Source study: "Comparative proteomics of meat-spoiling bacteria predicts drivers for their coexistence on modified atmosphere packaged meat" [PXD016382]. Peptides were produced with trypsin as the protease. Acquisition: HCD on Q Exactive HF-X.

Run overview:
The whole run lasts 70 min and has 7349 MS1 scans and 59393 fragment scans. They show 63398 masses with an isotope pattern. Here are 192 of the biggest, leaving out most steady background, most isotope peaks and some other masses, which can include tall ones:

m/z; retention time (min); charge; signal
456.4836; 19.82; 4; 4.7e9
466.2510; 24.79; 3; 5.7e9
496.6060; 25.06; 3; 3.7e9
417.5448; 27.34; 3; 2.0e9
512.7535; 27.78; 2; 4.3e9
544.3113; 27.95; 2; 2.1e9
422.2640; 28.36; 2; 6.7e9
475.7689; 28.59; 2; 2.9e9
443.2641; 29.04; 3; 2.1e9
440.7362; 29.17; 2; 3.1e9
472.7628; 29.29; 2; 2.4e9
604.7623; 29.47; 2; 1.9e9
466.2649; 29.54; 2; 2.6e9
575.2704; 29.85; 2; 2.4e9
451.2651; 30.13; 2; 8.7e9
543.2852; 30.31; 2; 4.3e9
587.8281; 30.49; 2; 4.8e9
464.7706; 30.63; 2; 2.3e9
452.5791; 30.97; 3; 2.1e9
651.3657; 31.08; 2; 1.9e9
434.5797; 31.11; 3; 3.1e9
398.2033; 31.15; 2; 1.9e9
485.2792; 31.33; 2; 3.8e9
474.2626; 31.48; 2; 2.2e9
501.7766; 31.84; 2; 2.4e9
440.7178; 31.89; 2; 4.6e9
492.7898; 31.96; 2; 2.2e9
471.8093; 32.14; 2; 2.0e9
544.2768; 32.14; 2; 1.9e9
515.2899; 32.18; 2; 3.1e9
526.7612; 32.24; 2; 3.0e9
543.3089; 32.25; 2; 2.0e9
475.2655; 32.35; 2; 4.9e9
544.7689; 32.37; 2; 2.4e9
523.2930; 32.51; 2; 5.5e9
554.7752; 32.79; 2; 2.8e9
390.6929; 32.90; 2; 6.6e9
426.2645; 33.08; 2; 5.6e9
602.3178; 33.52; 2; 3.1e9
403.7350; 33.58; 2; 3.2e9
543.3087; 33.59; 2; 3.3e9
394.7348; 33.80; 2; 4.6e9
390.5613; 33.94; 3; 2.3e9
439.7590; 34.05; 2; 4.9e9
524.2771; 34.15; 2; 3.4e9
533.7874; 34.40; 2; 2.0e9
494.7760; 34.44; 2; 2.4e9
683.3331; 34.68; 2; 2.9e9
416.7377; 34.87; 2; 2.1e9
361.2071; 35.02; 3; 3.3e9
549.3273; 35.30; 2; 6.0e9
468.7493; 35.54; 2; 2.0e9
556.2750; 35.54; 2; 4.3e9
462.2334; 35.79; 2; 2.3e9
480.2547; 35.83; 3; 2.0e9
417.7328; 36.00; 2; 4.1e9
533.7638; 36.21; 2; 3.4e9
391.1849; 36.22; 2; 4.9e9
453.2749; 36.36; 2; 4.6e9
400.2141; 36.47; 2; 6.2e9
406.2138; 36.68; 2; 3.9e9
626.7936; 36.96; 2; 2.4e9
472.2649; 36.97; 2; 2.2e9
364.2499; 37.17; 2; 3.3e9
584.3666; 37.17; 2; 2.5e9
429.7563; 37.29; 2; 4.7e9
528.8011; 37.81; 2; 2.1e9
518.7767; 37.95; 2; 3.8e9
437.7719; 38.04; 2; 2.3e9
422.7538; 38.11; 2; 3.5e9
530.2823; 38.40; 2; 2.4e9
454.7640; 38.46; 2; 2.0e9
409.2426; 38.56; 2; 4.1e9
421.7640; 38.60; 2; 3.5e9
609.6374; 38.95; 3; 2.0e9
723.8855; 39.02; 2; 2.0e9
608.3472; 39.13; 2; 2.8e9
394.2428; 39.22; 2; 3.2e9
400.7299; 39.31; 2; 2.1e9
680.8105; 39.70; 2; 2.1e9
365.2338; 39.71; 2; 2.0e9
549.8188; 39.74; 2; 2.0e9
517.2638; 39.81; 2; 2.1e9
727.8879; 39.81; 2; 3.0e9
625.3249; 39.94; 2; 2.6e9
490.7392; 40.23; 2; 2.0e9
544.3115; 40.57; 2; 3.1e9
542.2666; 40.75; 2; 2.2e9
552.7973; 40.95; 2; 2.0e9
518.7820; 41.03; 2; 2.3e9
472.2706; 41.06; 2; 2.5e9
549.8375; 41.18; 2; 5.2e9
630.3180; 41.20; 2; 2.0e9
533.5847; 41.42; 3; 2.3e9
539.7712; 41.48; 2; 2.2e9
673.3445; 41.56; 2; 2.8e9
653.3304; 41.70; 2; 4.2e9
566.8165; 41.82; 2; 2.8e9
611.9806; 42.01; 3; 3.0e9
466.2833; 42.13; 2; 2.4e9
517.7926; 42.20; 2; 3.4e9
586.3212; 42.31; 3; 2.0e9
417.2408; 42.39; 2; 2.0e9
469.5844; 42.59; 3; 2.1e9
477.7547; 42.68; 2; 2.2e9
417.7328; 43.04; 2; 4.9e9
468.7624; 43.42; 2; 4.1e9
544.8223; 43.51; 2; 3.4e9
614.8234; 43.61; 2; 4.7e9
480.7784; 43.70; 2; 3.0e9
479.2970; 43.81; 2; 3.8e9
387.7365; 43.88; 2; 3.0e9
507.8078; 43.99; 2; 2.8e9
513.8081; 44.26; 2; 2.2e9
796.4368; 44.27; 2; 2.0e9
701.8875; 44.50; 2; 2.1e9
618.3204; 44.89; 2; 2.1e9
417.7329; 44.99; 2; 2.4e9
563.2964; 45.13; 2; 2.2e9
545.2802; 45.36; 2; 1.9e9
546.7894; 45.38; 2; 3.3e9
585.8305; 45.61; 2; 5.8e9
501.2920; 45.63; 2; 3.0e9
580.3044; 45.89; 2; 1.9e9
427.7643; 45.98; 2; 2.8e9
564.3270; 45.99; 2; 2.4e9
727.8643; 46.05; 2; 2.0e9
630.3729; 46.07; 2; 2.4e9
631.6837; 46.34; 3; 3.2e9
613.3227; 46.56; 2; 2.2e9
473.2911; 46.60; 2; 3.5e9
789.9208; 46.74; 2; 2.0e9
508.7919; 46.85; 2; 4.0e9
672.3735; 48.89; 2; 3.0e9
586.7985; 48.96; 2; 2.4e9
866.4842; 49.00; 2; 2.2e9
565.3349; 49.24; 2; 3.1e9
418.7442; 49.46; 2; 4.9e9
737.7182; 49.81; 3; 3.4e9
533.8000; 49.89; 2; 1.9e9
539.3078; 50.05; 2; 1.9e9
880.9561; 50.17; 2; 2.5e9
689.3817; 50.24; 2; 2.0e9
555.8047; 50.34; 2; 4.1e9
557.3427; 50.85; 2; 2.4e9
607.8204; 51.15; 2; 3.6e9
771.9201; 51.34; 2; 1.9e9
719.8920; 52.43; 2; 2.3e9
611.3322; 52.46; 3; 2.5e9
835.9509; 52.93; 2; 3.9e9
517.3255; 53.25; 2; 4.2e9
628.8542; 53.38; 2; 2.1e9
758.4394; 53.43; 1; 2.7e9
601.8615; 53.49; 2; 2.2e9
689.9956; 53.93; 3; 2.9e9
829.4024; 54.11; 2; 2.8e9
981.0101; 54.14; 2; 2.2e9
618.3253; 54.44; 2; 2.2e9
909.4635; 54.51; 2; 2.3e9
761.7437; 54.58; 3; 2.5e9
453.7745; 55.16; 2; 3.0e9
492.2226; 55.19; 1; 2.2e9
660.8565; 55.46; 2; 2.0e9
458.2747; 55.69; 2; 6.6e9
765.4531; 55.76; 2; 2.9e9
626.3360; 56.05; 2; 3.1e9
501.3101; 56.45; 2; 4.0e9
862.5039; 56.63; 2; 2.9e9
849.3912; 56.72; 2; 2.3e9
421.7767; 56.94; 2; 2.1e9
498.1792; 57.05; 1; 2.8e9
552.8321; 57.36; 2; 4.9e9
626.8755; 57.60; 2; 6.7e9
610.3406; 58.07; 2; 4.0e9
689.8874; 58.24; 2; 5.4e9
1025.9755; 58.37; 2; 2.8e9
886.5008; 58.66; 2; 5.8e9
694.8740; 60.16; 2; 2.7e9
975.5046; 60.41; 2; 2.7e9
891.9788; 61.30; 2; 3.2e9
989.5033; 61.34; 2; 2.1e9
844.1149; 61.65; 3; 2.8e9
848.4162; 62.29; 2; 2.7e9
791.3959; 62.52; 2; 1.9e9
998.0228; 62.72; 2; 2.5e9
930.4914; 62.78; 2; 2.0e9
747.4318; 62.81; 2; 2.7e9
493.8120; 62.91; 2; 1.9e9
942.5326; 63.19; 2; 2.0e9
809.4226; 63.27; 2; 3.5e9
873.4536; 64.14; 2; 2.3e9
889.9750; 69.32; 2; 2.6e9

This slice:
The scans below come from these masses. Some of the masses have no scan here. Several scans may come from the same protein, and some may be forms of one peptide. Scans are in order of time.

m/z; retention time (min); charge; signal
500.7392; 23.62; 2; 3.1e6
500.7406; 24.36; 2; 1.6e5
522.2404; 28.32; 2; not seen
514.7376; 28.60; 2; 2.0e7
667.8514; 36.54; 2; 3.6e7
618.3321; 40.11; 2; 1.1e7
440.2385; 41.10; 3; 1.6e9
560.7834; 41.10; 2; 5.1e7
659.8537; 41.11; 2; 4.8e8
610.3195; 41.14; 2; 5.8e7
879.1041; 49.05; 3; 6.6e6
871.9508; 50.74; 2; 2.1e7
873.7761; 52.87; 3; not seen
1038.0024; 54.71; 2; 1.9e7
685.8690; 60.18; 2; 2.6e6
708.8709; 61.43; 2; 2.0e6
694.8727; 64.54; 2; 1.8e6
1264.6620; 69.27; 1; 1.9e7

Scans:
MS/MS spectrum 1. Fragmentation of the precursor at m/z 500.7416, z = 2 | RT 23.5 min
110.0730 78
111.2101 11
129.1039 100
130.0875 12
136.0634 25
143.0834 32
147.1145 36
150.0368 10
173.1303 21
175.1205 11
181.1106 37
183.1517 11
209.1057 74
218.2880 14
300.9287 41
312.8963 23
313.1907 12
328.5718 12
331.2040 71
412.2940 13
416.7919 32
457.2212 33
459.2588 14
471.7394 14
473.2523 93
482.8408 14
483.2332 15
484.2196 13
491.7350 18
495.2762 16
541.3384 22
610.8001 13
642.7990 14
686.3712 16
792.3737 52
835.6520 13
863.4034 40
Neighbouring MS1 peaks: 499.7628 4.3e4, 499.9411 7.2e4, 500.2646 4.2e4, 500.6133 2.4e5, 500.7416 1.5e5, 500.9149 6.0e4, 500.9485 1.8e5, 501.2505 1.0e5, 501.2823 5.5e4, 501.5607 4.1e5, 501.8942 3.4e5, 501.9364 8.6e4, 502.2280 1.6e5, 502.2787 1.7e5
Explained peaks:
imm(H): 110.0730
y_1: 175.1205
a_2: 181.1106
b_2: 209.1057
p-H2O^2: 491.7350
y_6: 792.3737
y_7: 863.4034
Putative peptide: HASEQSWR
Confidence: 0.90

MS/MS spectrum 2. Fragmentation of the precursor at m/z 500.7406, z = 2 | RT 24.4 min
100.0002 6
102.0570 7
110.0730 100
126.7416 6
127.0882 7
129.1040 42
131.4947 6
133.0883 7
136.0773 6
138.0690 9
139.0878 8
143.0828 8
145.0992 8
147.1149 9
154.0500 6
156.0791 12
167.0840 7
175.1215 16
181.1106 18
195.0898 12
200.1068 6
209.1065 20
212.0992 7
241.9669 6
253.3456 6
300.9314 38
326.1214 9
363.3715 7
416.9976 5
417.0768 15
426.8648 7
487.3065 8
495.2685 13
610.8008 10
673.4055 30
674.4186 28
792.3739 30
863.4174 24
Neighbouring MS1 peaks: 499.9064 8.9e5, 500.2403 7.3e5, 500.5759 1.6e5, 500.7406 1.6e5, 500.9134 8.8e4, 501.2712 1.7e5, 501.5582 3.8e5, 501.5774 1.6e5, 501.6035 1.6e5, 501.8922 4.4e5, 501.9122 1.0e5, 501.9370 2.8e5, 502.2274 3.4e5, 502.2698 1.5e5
Same precursor as scan 1. Shared peaks include scan 1's b_2, y_1, y_6 and y_7.
Explained peaks:
imm(H): 110.0730
y_1: 175.1215
a_2: 181.1106
b_2: 209.1065
y_6: 792.3739
y_7: 863.4174
Putative peptide: HASEQSWR
Confidence: 0.85

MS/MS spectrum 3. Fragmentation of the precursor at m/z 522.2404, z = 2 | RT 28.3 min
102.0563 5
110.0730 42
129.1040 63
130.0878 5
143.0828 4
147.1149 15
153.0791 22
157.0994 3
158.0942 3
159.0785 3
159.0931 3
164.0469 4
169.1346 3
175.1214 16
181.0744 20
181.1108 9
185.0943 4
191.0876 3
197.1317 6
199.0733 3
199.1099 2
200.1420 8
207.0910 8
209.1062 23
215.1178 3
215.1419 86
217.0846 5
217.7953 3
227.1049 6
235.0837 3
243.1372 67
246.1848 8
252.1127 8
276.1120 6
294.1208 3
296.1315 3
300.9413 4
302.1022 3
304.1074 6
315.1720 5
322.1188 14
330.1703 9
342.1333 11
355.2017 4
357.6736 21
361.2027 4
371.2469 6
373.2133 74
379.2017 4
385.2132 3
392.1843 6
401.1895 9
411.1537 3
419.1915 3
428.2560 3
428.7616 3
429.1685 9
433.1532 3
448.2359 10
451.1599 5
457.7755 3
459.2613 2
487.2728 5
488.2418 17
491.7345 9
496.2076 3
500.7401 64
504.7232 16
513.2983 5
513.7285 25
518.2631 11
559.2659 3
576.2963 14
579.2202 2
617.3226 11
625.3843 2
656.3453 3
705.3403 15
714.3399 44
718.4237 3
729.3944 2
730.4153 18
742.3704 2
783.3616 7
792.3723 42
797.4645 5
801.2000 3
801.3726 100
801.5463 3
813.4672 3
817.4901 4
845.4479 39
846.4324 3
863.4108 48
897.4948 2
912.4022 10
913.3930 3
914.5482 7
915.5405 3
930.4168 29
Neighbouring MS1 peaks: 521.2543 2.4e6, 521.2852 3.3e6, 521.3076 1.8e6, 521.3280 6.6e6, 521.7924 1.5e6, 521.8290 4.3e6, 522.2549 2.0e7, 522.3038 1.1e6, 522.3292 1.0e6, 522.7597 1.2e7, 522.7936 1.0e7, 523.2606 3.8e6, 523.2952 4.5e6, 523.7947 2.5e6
Relative to scan 1, the neutral mass is about 43.00 Da heavier. Recurring here: scan 1's y_1, y_6 and y_7.
Explained peaks:
imm(E): 102.0563
imm(H): 110.0730
a_1: 153.0791
y_1-NH3: 158.0942
imm(W): 159.0931
y_1: 175.1214
b_1: 181.0744
b_2: 252.1127
y_2: 361.2027
y_3: 448.2359
p-NH3^2: 513.7285
y_4-NH3: 559.2659
y_4: 576.2963
b_5-NH3: 579.2202
y_5: 705.3403
y_6: 792.3723
y_7: 863.4108
Putative peptide: [+43.0058]-HASEQSWR
Confidence: 0.90

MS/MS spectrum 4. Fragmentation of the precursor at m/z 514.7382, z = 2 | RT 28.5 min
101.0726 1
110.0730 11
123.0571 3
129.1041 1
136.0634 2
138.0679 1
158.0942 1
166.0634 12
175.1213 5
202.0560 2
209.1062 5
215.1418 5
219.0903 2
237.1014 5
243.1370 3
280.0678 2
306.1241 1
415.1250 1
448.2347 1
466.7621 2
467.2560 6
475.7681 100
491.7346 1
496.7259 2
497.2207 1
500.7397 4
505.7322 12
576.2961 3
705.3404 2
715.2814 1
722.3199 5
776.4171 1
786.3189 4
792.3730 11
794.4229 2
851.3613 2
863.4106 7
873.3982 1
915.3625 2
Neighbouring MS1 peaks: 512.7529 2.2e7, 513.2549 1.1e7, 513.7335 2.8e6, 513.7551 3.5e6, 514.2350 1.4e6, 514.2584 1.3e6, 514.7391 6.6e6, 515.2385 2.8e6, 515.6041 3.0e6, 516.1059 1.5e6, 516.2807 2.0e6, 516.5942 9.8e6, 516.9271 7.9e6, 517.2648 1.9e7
Against scan 1, the neutral mass is about 27.99 Da heavier. Recurring here: that scan's y_1, y_6 and y_7. Shifted by that mass: that scan's b_2 to 237.1014.
Explained peaks:
imm(Q): 101.0726
imm(H): 110.0730
a_1: 138.0679
y_1-NH3: 158.0942
b_1: 166.0634
y_1: 175.1213
a_2: 209.1062
b_2-H2O: 219.0903
b_2: 237.1014
b_3-H2O: 306.1241
y_3: 448.2347
p-H2O^2: 505.7322
y_4: 576.2961
y_5: 705.3404
y_6: 792.3730
y_7: 863.4106
Putative peptide: [+27.9949]-HASEQSWR
Confidence: 0.90

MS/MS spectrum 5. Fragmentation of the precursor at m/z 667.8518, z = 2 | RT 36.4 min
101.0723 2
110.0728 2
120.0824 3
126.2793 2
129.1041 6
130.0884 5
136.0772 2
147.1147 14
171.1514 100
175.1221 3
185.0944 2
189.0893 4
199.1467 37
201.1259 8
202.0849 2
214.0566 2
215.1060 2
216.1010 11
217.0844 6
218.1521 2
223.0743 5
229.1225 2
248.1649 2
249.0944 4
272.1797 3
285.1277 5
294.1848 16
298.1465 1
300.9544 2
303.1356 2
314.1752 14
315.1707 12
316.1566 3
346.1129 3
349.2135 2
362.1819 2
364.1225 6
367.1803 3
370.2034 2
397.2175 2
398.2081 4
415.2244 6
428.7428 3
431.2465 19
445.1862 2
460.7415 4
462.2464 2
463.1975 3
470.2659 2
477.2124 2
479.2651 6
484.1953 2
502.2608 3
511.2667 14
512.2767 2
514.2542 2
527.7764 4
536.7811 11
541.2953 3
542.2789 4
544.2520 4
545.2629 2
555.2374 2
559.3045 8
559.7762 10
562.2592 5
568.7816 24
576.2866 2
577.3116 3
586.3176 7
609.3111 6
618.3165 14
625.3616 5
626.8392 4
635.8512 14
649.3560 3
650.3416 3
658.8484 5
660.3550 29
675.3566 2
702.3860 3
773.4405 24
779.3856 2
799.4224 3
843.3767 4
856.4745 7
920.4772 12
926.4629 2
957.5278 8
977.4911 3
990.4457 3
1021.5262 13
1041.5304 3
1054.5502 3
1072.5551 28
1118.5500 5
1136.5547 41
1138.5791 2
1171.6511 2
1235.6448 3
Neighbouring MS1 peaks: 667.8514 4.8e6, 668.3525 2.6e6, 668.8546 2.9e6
Explained peaks:
imm(Q): 101.0723
imm(H): 110.0728
imm(F): 120.0824
y_1-H2O: 129.1041
y_1-NH3: 130.0884
y_1: 147.1147
a_2: 171.1514
int(DT-CO): 189.0893
b_2: 199.1467
int(VD): 215.1060
int(DT): 217.0844
int(TM[+15.9949]): 249.0944
y_2: 294.1848
b_3: 314.1752
int(VDT): 316.1566
int(DTM[+15.9949]-H2O): 346.1129
int(TM[+15.9949]I): 362.1819
int(DTM[+15.9949]): 364.1225
int(TQH): 367.1803
b_4-H2O: 397.2175
b_4: 415.2244
y_7-CH4SO^2: 428.7428
y_3: 431.2465
y_7^2: 460.7415
y_8-CH4SO^2: 479.2651
y_8-H2O^2: 502.2608
y_8^2: 511.2667
y_9-CH4SO^2: 536.7811
y_4-H2O: 541.2953
y_4-NH3: 542.2789
b_5-H2O: 544.2520
y_4: 559.3045
y_9-H2O^2: 559.7762
b_5: 562.2592
y_9^2: 568.7816
y_10-CH4SO^2: 586.3176
y_10-H2O^2: 609.3111
y_10^2: 618.3165
p-CH4SO^2: 635.8512
p-H2O^2: 658.8484
y_5: 660.3550
y_6: 773.4405
y_7-CH4SO: 856.4745
y_7: 920.4772
y_8-CH4SO: 957.5278
y_8: 1021.5262
y_9-CH4SO: 1072.5551
y_9-H2O: 1118.5500
y_9: 1136.5547
Putative peptide: VVDTM[+15.9949]ITQHFK
Confidence: 0.99

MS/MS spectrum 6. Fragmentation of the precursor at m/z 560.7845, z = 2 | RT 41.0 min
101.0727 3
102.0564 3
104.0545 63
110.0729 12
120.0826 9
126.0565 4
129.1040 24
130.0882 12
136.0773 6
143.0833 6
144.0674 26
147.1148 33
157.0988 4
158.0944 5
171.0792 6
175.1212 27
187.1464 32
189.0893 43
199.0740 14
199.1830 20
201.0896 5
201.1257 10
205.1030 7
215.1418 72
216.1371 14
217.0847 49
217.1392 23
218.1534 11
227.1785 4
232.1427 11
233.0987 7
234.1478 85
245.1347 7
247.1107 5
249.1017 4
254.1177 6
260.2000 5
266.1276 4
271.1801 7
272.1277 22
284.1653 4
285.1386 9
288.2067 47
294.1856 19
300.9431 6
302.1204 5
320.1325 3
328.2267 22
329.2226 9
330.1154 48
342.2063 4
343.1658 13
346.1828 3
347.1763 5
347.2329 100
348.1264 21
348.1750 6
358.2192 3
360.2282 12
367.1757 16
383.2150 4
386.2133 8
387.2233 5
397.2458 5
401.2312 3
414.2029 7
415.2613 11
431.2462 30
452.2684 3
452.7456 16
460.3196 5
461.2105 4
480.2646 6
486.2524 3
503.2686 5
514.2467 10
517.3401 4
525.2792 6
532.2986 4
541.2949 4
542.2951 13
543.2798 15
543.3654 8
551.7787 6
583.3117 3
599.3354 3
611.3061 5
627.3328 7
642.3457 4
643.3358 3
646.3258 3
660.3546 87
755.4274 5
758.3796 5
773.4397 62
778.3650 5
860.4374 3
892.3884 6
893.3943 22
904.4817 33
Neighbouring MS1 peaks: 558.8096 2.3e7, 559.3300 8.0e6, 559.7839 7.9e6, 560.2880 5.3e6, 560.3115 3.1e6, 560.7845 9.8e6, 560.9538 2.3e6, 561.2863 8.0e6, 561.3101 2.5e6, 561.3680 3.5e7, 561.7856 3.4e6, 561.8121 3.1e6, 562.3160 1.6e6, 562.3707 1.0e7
Relative to scan 5, this peptide measures about 214.13 Da lighter. Recurring here: scan 5's y_1, y_2, y_3, y_5 and y_6. Moved by the same mass: scan 5's b_5 to 348.1264 (b_3 here).
Explained peaks:
imm(Q): 101.0727
imm(M): 104.0545
imm(H): 110.0729
imm(F): 120.0826
y_1-H2O: 129.1040
y_1-NH3: 130.0882
y_1: 147.1148
a_2: 189.0893
b_2-H2O: 199.0740
b_2: 217.0847
y_2: 294.1856
a_3: 320.1325
b_3-H2O: 330.1154
int(TMI): 346.1828
b_3: 348.1264
int(TQH): 367.1757
y_6^2: 387.2233
y_3: 431.2462
y_7^2: 452.7456
b_4: 461.2105
int(ITQH): 480.2646
y_8^2: 503.2686
int(TQHF): 514.2467
y_4-H2O: 541.2949
p-H2O^2: 551.7787
y_5-H2O: 642.3457
y_5: 660.3546
y_6-H2O: 755.4274
y_6: 773.4397
y_7: 904.4817
Putative peptide: DTMITQHFK
Confidence: 0.99

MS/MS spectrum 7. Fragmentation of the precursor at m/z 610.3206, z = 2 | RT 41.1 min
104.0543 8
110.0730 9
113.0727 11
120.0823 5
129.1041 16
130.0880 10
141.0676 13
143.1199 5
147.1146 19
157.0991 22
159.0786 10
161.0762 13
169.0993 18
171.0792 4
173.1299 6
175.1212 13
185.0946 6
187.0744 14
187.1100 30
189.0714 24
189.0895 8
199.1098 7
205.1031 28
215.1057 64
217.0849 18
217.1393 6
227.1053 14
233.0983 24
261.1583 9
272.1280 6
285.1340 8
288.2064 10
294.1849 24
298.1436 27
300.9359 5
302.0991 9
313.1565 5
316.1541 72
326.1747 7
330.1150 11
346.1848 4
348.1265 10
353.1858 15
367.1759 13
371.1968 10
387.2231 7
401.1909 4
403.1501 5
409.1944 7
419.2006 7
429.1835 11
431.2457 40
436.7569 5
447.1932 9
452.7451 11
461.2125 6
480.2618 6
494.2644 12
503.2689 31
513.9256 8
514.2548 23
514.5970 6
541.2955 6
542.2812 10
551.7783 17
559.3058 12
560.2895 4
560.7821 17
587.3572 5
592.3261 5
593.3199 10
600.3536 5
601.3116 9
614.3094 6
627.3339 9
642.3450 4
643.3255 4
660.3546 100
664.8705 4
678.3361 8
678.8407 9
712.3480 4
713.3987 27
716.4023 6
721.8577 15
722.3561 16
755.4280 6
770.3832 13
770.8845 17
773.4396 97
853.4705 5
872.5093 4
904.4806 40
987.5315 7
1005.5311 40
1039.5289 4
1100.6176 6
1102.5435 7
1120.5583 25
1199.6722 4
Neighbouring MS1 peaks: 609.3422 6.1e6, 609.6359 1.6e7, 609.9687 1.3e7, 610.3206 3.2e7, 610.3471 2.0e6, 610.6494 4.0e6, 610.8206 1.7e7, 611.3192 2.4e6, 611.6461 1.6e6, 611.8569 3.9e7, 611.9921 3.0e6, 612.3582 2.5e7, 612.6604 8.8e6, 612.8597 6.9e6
Compared with scan 6, the neutral mass is about 99.07 Da heavier. Shared peaks include that scan's y_2, y_3, y_5, y_6, y_6^2, y_7, y_7^2 and y_8^2. Moved by the same mass: scan 6's b_2 to 316.1541 (b_3 here), b_3 to 447.1932 (b_4 here).
Explained peaks:
imm(M): 104.0543
imm(H): 110.0730
imm(F): 120.0823
y_1-H2O: 129.1041
y_1-NH3: 130.0880
y_1: 147.1146
a_2: 187.1100
int(DT-CO): 189.0895
int(TM-CO): 205.1031
b_2: 215.1057
int(DT): 217.0849
int(TM): 233.0983
y_2: 294.1849
b_3-H2O: 298.1436
b_3: 316.1541
int(DTM-H2O): 330.1150
int(TMI): 346.1848
int(DTM): 348.1265
int(TQH): 367.1759
y_6^2: 387.2231
a_4: 419.2006
b_4-H2O: 429.1835
y_3: 431.2457
b_4: 447.1932
y_7^2: 452.7451
int(DTMI): 461.2125
int(ITQH): 480.2618
y_8-H2O^2: 494.2644
y_8^2: 503.2689
y_4-H2O: 541.2955
y_4-NH3: 542.2812
y_9-H2O^2: 551.7783
y_4: 559.3058
y_9^2: 560.7821
p-H2O^2: 601.3116
y_5-H2O: 642.3450
y_5-NH3: 643.3255
y_5: 660.3546
y_6-H2O: 755.4280
y_6: 773.4396
y_7: 904.4806
y_8: 1005.5311
y_9-H2O: 1102.5435
y_9: 1120.5583
Putative peptide: VDTMITQHFK
Confidence: 0.99

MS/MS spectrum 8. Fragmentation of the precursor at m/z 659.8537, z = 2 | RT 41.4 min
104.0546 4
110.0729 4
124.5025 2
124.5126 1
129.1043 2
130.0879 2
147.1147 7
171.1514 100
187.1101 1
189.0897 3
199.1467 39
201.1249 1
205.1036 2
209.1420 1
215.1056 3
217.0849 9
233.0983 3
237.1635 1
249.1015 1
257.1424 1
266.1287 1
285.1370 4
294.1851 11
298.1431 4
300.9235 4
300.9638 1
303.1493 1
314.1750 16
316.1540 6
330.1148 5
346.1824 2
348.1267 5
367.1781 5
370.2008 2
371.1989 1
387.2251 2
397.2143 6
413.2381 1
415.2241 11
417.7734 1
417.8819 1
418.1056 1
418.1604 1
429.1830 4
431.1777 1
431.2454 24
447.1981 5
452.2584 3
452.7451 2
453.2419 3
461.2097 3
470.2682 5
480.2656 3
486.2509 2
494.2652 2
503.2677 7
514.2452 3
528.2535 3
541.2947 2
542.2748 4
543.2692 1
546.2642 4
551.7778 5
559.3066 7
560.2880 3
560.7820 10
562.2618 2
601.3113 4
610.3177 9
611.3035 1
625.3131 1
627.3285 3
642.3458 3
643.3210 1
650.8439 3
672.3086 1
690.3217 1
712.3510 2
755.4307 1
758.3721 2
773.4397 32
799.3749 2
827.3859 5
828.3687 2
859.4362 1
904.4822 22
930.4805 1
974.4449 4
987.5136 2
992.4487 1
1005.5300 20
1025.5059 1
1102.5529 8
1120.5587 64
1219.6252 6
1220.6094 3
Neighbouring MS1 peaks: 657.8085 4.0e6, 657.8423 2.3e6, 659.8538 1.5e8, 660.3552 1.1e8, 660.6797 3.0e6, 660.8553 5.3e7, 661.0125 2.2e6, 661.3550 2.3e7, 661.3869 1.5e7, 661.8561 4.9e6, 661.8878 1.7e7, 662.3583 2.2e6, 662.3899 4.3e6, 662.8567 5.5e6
Against scan 5, the neutral mass is about 16.00 Da lighter. Recurring here: that scan's b_2, b_3, b_4, y_1, y_2, y_3, y_4 and y_6. Moved by the same mass, divided by the ion's charge: scan 5's b_5 to 546.2642, y_7 to 904.4822, y_7^2 to 452.7451, y_8 to 1005.5300, y_8^2 to 503.2677.
Explained peaks:
imm(M): 104.0546
imm(H): 110.0729
y_1-H2O: 129.1043
y_1-NH3: 130.0879
y_1: 147.1147
a_2: 171.1514
int(VD-CO): 187.1101
int(DT-CO): 189.0897
b_2: 199.1467
int(TM-CO): 205.1036
int(VD): 215.1056
int(DT): 217.0849
int(TM): 233.0983
int(HF-CO): 257.1424
int(QH): 266.1287
int(HF): 285.1370
y_2: 294.1851
int(VDT-H2O): 298.1431
b_3: 314.1750
int(VDT): 316.1540
int(DTM-H2O): 330.1148
int(TMI): 346.1824
int(DTM): 348.1267
int(TQH): 367.1781
y_6^2: 387.2251
b_4-H2O: 397.2143
b_4: 415.2241
y_3: 431.2454
int(VDTM): 447.1981
y_7^2: 452.7451
int(DTMI): 461.2097
int(ITQH): 480.2656
y_8-H2O^2: 494.2652
y_8^2: 503.2677
int(TQHF): 514.2452
b_5-H2O: 528.2535
y_4-H2O: 541.2947
y_4-NH3: 542.2748
b_5: 546.2642
y_9-H2O^2: 551.7778
y_4: 559.3066
y_9^2: 560.7820
y_10-H2O^2: 601.3113
y_10^2: 610.3177
y_5-H2O: 642.3458
p-H2O^2: 650.8439
y_6-H2O: 755.4307
y_6: 773.4397
y_7: 904.4822
y_8-H2O: 987.5136
y_8: 1005.5300
y_9-H2O: 1102.5529
y_9: 1120.5587
y_10: 1219.6252
Putative peptide: VVDTMITQHFK
Confidence: 0.99

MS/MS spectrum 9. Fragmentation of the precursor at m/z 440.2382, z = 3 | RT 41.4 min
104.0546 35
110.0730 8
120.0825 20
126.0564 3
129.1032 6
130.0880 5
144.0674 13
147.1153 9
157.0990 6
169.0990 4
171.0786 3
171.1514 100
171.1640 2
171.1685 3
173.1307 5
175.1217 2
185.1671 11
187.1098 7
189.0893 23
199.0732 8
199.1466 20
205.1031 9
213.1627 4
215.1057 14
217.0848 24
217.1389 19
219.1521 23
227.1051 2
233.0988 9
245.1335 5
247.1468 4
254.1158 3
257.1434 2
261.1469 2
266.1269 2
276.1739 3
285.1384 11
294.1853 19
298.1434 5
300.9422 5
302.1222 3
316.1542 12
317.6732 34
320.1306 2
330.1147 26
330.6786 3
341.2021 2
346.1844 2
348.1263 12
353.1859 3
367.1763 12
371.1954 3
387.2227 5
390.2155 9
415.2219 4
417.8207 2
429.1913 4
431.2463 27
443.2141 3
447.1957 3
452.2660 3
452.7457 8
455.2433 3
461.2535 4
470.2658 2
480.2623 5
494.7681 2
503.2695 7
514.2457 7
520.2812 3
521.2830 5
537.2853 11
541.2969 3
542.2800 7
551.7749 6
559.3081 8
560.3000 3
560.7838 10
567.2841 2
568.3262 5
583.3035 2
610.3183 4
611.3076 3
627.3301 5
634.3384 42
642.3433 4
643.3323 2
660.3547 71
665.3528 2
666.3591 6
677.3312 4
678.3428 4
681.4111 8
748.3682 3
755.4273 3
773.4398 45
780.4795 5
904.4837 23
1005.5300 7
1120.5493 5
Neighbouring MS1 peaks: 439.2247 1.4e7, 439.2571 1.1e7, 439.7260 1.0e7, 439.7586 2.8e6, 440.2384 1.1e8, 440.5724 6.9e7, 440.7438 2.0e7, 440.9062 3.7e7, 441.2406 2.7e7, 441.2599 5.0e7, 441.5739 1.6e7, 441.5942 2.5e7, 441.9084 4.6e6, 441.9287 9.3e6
The same neutral mass as scan 8, at another charge and at about the same time. Shared peaks include scan 8's y_6^2, y_7, y_7^2, y_8, y_8^2, y_9, y_9^2 and y_10^2.
Explained peaks:
imm(M): 104.0546
imm(H): 110.0730
imm(F): 120.0825
y_1-H2O: 129.1032
y_1-NH3: 130.0880
y_1: 147.1153
a_2: 171.1514
int(VD-CO): 187.1098
int(DT-CO): 189.0893
int(DT-H2O): 199.0732
b_2: 199.1466
int(TM-CO): 205.1031
int(VD): 215.1057
int(DT): 217.0848
int(MI-CO): 217.1389
int(TM): 233.0988
int(MI): 245.1335
int(HF-CO): 257.1434
int(QH): 266.1269
y_2-H2O: 276.1739
int(HF): 285.1384
y_2: 294.1853
int(VDT-H2O): 298.1434
int(VDT): 316.1542
int(DTM-H2O): 330.1147
y_5^2: 330.6786
int(TMI): 346.1844
int(DTM): 348.1263
int(TQH): 367.1763
y_6^2: 387.2227
b_4: 415.2219
y_3: 431.2463
int(VDTM): 447.1957
y_7^2: 452.7457
int(ITQH): 480.2623
y_8^2: 503.2695
int(TQHF): 514.2457
y_4-H2O: 541.2969
y_4-NH3: 542.2800
y_9-H2O^2: 551.7749
y_4: 559.3081
y_9^2: 560.7838
y_10^2: 610.3183
y_5-H2O: 642.3433
y_5-NH3: 643.3323
y_5: 660.3547
y_6-H2O: 755.4273
y_6: 773.4398
y_7: 904.4837
y_8: 1005.5300
y_9: 1120.5493
Putative peptide: VVDTMITQHFK
Confidence: 0.99

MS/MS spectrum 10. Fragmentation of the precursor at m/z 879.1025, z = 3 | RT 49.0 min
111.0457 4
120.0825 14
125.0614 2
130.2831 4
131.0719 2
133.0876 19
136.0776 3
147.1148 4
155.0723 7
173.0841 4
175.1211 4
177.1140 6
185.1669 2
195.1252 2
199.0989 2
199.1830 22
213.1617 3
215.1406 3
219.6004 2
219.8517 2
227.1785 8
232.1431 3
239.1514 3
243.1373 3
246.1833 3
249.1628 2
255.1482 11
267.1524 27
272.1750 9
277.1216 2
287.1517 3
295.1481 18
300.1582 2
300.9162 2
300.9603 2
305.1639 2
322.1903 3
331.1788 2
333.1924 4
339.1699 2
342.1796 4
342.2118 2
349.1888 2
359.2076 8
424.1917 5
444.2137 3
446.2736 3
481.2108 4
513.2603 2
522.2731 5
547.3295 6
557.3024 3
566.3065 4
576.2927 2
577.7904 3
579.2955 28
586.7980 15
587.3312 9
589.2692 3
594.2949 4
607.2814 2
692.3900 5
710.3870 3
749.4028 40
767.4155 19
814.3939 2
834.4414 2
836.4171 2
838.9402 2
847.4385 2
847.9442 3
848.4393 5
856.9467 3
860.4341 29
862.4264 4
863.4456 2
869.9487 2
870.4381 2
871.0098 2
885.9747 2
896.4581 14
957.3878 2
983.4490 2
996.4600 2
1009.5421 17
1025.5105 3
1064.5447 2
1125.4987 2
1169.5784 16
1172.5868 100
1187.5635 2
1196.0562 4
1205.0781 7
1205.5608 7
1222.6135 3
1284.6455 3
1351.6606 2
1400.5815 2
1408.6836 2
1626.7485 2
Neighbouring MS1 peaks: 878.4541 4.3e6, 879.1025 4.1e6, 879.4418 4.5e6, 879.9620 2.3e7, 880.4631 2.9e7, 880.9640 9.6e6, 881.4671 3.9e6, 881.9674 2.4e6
Explained peaks:
imm(Y): 136.0776
y_1: 175.1211
a_2: 199.1830
b_2: 227.1785
y_2: 232.1431
int(LEG): 300.1582
y_3: 333.1924
b_3: 342.2118
int(IDSQ): 444.2137
y_4: 446.2736
y_5: 547.3295
b_5: 557.3024
b_10^2: 576.2927
y_6-H2O: 692.3900
y_6: 710.3870
y_7-H2O: 749.4028
y_7: 767.4155
b_15^2: 870.4381
y_8: 896.4581
y_17^2: 983.4490
y_9: 1009.5421
y_21-H2O^2: 1196.0562
y_21^2: 1205.0781
b_11: 1222.6135
y_11: 1284.6455
b_12: 1351.6606
b_13: 1408.6836
b_14: 1626.7485
Putative peptide: IIDSQLSEHQAEGW[+31.9898]LEGYTLTGR
Confidence: 0.90

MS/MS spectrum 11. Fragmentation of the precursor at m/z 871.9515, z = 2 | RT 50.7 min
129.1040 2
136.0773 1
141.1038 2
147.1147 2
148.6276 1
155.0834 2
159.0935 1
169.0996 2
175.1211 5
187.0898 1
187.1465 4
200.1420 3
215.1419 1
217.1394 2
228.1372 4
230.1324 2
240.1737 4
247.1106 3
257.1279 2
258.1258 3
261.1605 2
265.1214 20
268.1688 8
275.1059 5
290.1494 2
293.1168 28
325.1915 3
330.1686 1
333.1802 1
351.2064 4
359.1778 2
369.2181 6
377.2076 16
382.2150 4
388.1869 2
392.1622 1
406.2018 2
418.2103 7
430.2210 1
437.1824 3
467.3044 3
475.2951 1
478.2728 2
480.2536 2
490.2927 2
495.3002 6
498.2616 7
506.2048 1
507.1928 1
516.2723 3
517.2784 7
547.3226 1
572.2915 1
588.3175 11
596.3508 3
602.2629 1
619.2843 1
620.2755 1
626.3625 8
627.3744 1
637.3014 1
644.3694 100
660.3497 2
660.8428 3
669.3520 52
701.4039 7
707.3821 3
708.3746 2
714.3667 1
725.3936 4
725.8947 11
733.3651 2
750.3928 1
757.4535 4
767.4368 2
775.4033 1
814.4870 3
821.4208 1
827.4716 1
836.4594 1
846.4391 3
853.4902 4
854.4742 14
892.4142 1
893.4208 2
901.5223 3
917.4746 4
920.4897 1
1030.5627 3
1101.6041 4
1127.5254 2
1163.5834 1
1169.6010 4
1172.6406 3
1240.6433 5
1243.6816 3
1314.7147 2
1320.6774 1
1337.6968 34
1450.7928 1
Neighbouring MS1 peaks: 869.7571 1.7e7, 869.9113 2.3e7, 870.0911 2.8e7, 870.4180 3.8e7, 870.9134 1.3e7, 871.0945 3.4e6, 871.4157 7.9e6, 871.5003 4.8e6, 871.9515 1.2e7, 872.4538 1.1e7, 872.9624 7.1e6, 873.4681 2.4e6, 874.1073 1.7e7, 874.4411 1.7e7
Explained peaks:
imm(Y): 136.0773
int(PA-CO): 141.1038
int(PA): 169.0996
y_1: 175.1211
int(VQ-CO): 200.1420
int(VQ): 228.1372
a_2: 265.1214
b_2-H2O: 275.1059
y_2: 290.1494
b_2: 293.1168
b_3-H2O: 388.1869
b_3: 406.2018
y_3: 418.2103
int(PAD[-18.0106]GN): 437.1824
y_4: 517.2784
y_5: 588.3175
y_13-H2O^2: 660.3497
y_13-NH3^2: 660.8428
y_13^2: 669.3520
y_6: 701.4039
y_14^2: 725.8947
y_7: 814.4870
y_8: 901.5223
y_11: 1169.6010
y_12: 1240.6433
y_13-NH3: 1320.6774
y_13: 1337.6968
y_14: 1450.7928
Putative peptide: EYLPAD[-18.0106]GNSLLAVQDR
Confidence: 0.85

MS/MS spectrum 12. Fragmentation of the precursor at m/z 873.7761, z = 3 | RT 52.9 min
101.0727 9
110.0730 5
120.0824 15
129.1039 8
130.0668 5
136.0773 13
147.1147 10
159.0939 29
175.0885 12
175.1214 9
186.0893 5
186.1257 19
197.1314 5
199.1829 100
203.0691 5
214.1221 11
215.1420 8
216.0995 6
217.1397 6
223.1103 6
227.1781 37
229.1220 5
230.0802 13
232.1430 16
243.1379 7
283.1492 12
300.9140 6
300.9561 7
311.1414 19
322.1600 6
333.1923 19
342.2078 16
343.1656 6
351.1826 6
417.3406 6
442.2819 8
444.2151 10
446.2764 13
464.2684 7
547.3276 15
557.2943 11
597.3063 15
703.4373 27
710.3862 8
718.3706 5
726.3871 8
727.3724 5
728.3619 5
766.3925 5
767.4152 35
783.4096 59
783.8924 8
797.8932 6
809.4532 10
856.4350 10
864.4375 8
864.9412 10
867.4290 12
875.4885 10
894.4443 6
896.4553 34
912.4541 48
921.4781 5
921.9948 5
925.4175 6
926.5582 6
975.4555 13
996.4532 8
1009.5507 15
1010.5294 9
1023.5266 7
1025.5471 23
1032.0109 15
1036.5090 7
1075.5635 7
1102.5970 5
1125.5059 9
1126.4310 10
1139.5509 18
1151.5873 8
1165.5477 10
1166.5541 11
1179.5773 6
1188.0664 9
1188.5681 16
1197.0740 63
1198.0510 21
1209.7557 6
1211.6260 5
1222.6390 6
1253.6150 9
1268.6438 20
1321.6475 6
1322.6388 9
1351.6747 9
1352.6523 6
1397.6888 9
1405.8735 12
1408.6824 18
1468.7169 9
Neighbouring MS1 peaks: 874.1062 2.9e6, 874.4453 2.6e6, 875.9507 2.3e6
Explained peaks: nothing assigned
Putative peptide: no reliable match

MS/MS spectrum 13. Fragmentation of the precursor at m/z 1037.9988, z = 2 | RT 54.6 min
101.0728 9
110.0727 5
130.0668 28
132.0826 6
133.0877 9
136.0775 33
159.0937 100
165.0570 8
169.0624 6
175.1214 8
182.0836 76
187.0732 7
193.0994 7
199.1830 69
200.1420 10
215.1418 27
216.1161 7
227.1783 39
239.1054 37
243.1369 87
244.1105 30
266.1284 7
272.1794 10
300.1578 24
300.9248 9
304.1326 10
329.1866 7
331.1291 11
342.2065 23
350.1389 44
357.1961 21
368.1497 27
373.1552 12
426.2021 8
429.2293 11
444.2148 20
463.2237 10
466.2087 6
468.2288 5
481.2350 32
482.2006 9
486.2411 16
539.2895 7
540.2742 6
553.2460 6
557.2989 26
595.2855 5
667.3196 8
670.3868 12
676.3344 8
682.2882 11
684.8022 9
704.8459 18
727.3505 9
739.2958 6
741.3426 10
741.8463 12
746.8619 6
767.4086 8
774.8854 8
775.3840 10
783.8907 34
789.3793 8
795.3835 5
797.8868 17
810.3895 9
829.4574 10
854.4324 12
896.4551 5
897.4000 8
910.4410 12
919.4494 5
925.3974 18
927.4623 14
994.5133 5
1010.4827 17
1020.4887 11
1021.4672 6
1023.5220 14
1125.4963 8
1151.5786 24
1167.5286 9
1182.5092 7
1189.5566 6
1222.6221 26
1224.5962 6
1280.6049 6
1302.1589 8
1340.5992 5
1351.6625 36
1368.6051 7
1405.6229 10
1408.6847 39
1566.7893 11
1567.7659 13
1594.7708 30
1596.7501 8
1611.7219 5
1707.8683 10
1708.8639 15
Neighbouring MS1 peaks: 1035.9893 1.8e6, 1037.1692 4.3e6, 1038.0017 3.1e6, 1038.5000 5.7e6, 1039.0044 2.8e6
Compared with scan 10, the neutral mass is about 560.30 Da lighter. The peaks in common include scan 10's b_2, b_3, b_5, b_11, b_12 and b_13.
Explained peaks:
imm(Q): 101.0728
imm(H): 110.0727
imm(Y): 136.0775
imm(W): 159.0937
int(EG-H2O): 169.0624
y_1: 182.0836
int(EG): 187.0732
a_2: 199.1830
int(LE-CO): 215.1418
int(GW-CO): 216.1161
b_2: 227.1783
y_2: 239.1054
int(LE): 243.1369
int(GW): 244.1105
int(HQ): 266.1284
int(LEG): 300.1578
int(SQL): 329.1866
int(DSQ): 331.1291
b_3: 342.2065
y_3-H2O: 350.1389
int(GWL): 357.1961
y_3: 368.1497
int(EGW): 373.1552
int(IDSQ): 444.2148
y_4-H2O: 463.2237
int(EHQA): 466.2087
y_4: 481.2350
int(EGWL): 486.2411
b_5-H2O: 539.2895
b_5-NH3: 540.2742
b_5: 557.2989
y_5: 667.3196
b_6: 670.3868
b_12^2: 676.3344
b_13^2: 704.8459
b_14-NH3^2: 789.3793
b_14^2: 797.8868
b_15^2: 854.4324
b_16-NH3^2: 910.4410
b_9: 1023.5220
b_10: 1151.5786
b_11: 1222.6221
b_12: 1351.6625
y_12: 1405.6229
b_13: 1408.6847
b_14: 1594.7708
b_15: 1707.8683
b_15 isotope: 1708.8639
Putative peptide: IIDSQLSEHQAEGWLEGY
Confidence: 0.99

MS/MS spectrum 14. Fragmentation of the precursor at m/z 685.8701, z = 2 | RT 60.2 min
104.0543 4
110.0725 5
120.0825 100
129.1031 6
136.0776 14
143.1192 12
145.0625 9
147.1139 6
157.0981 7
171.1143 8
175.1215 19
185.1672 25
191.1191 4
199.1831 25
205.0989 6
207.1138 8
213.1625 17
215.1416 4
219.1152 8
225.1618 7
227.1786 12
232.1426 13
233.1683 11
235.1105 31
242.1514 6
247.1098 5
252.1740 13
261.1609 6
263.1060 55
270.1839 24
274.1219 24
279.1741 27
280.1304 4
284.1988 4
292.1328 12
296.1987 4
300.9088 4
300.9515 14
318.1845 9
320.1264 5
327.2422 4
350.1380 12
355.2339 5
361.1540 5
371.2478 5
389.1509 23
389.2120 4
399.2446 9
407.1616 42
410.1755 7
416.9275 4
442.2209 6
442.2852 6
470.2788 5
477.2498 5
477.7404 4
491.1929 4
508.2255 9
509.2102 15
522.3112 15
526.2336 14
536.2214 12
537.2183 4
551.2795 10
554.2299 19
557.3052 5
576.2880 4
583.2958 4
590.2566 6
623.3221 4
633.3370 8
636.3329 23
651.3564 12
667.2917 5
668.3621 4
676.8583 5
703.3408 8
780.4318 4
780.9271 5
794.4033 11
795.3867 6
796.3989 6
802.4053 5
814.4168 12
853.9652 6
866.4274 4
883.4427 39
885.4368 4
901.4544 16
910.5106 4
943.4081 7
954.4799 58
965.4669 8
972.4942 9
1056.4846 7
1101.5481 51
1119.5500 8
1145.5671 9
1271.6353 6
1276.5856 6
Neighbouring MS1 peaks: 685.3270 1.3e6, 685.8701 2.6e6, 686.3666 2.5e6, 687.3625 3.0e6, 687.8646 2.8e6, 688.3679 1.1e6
Explained peaks: nothing assigned
Putative peptide: unidentified

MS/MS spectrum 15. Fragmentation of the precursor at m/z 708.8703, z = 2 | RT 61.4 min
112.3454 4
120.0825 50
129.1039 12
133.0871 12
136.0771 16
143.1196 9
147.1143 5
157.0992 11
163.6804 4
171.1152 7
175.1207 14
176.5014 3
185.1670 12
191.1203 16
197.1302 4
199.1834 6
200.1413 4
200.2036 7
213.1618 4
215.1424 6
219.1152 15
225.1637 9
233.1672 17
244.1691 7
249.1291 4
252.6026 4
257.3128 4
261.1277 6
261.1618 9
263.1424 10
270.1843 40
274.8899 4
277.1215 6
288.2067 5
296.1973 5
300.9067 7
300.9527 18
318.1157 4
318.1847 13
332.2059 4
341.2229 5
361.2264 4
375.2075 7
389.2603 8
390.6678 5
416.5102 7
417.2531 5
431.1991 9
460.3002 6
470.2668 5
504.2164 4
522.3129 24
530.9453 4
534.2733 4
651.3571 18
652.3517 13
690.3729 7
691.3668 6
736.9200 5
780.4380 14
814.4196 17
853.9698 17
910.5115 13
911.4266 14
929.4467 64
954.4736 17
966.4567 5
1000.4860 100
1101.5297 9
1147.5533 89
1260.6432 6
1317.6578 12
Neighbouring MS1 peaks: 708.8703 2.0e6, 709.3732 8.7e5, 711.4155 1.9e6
Explained peaks:
imm(F): 120.0825
a_2: 129.1039
imm(Y): 136.0771
int(GI-CO): 143.1196
b_2: 157.0992
int(GI): 171.1152
y_1: 175.1207
int(FA-CO): 191.1203
int(FA): 219.1152
int(IF-CO): 233.1672
int(IF): 261.1618
b_3: 270.1843
y_2: 288.2067
int(GIF): 318.1847
a_4: 389.2603
b_4: 417.2531
y_4: 522.3129
y_5: 651.3571
y_6: 814.4196
y_7: 929.4467
y_8: 1000.4860
y_9: 1147.5533
y_10: 1260.6432
y_11: 1317.6578
Putative peptide: VGIFAS[+27.9949]YESFLR
Confidence: 0.90

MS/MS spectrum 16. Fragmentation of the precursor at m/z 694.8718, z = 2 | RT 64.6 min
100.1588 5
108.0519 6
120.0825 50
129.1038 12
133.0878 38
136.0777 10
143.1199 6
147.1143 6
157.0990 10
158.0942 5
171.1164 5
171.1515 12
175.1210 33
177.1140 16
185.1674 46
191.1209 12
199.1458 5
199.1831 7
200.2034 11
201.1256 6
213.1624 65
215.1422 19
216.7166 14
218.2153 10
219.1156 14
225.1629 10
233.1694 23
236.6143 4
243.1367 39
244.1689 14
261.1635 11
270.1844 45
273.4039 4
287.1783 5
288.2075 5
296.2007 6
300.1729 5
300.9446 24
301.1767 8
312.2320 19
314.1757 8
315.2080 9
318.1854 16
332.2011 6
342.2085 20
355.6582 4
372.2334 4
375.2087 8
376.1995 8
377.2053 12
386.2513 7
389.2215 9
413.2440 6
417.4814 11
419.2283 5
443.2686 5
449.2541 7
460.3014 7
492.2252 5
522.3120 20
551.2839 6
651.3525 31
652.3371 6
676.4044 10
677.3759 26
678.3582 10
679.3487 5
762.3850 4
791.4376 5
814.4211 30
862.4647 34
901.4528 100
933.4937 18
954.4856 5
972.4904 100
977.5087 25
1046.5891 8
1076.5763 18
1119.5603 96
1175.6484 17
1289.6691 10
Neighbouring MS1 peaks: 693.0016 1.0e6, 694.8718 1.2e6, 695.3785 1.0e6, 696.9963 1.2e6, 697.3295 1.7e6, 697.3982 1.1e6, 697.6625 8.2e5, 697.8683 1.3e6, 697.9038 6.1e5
Relative to scan 15, the neutral mass is about 28.00 Da lighter. Recurring here: that scan's b_2, b_3, y_1, y_2, y_4, y_5 and y_6. Moved by the same mass: scan 15's y_7 to 901.4528, y_8 to 972.4904, y_9 to 1119.5603, y_11 to 1289.6691.
Explained peaks:
imm(F): 120.0825
a_2: 129.1038
imm(Y): 136.0777
int(GI-CO): 143.1199
b_2: 157.0990
y_1-NH3: 158.0942
int(GI): 171.1164
y_1: 175.1210
int(FA-CO): 191.1209
int(FA): 219.1156
int(IF-CO): 233.1694
int(IF): 261.1635
b_3: 270.1844
y_2: 288.2075
int(GIF): 318.1854
int(IFA): 332.2011
int(GIFA): 389.2215
y_4: 522.3120
y_9-H2O^2: 551.2839
y_5: 651.3525
y_6: 814.4211
y_7: 901.4528
y_8-H2O: 954.4856
y_8: 972.4904
y_9: 1119.5603
y_11: 1289.6691
Putative peptide: VGIFASYESFLR
Confidence: 0.99

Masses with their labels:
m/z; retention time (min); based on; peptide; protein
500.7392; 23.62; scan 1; HASEQSWR; Phosphoketolase family protein (A0A9Q3SWF7)
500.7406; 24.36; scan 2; HASEQSWR; Phosphoketolase family protein (A0A9Q3SWF7)
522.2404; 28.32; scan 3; [+43.0058]-HASEQSWR; Phosphoketolase family protein (A0A9Q3SWF7)
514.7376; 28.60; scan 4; [+27.9949]-HASEQSWR; Phosphoketolase family protein (A0A9Q3SWF7)
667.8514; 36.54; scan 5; VVDTM[+15.9949]ITQHFK; Phosphoketolase family protein (A0A9Q3SWF7)
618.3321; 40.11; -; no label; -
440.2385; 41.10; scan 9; VVDTMITQHFK; Phosphoketolase family protein (A0A9Q3SWF7)
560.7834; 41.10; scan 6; DTMITQHFK; Phosphoketolase family protein (A0A9Q3SWF7)
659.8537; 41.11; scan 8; VVDTMITQHFK; Phosphoketolase family protein (A0A9Q3SWF7)
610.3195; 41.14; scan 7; VDTMITQHFK; Phosphoketolase family protein (A0A9Q3SWF7)
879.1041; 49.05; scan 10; IIDSQLSEHQAEGW[+31.9898]LEGYTLTGR; Phosphoketolase family protein (A0A9Q3SWF7)
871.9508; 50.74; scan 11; EYLPAD[-18.0106]GNSLLAVQDR; Phosphoketolase family protein (A0A9Q3SWF7)
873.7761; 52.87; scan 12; no label; -
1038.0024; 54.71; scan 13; IIDSQLSEHQAEGWLEGY; Phosphoketolase family protein (A0A9Q3SWF7)
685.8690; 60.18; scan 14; no label; -
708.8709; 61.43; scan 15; VGIFAS[+27.9949]YESFLR; Phosphoketolase family protein (A0A9Q3SWF7)
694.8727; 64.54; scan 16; VGIFASYESFLR; Phosphoketolase family protein (A0A9Q3SWF7)
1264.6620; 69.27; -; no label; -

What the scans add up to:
- Scans 1, 2, 3, 4, 5, 6, 7, 8, 9, 10, 11, 13, 15 and 16: 8 peptides of Phosphoketolase family protein (C122C_1576, A0A9Q3SWF7). These scans cover residues 475-520, 524-531 and 574-589 of its 817 residues.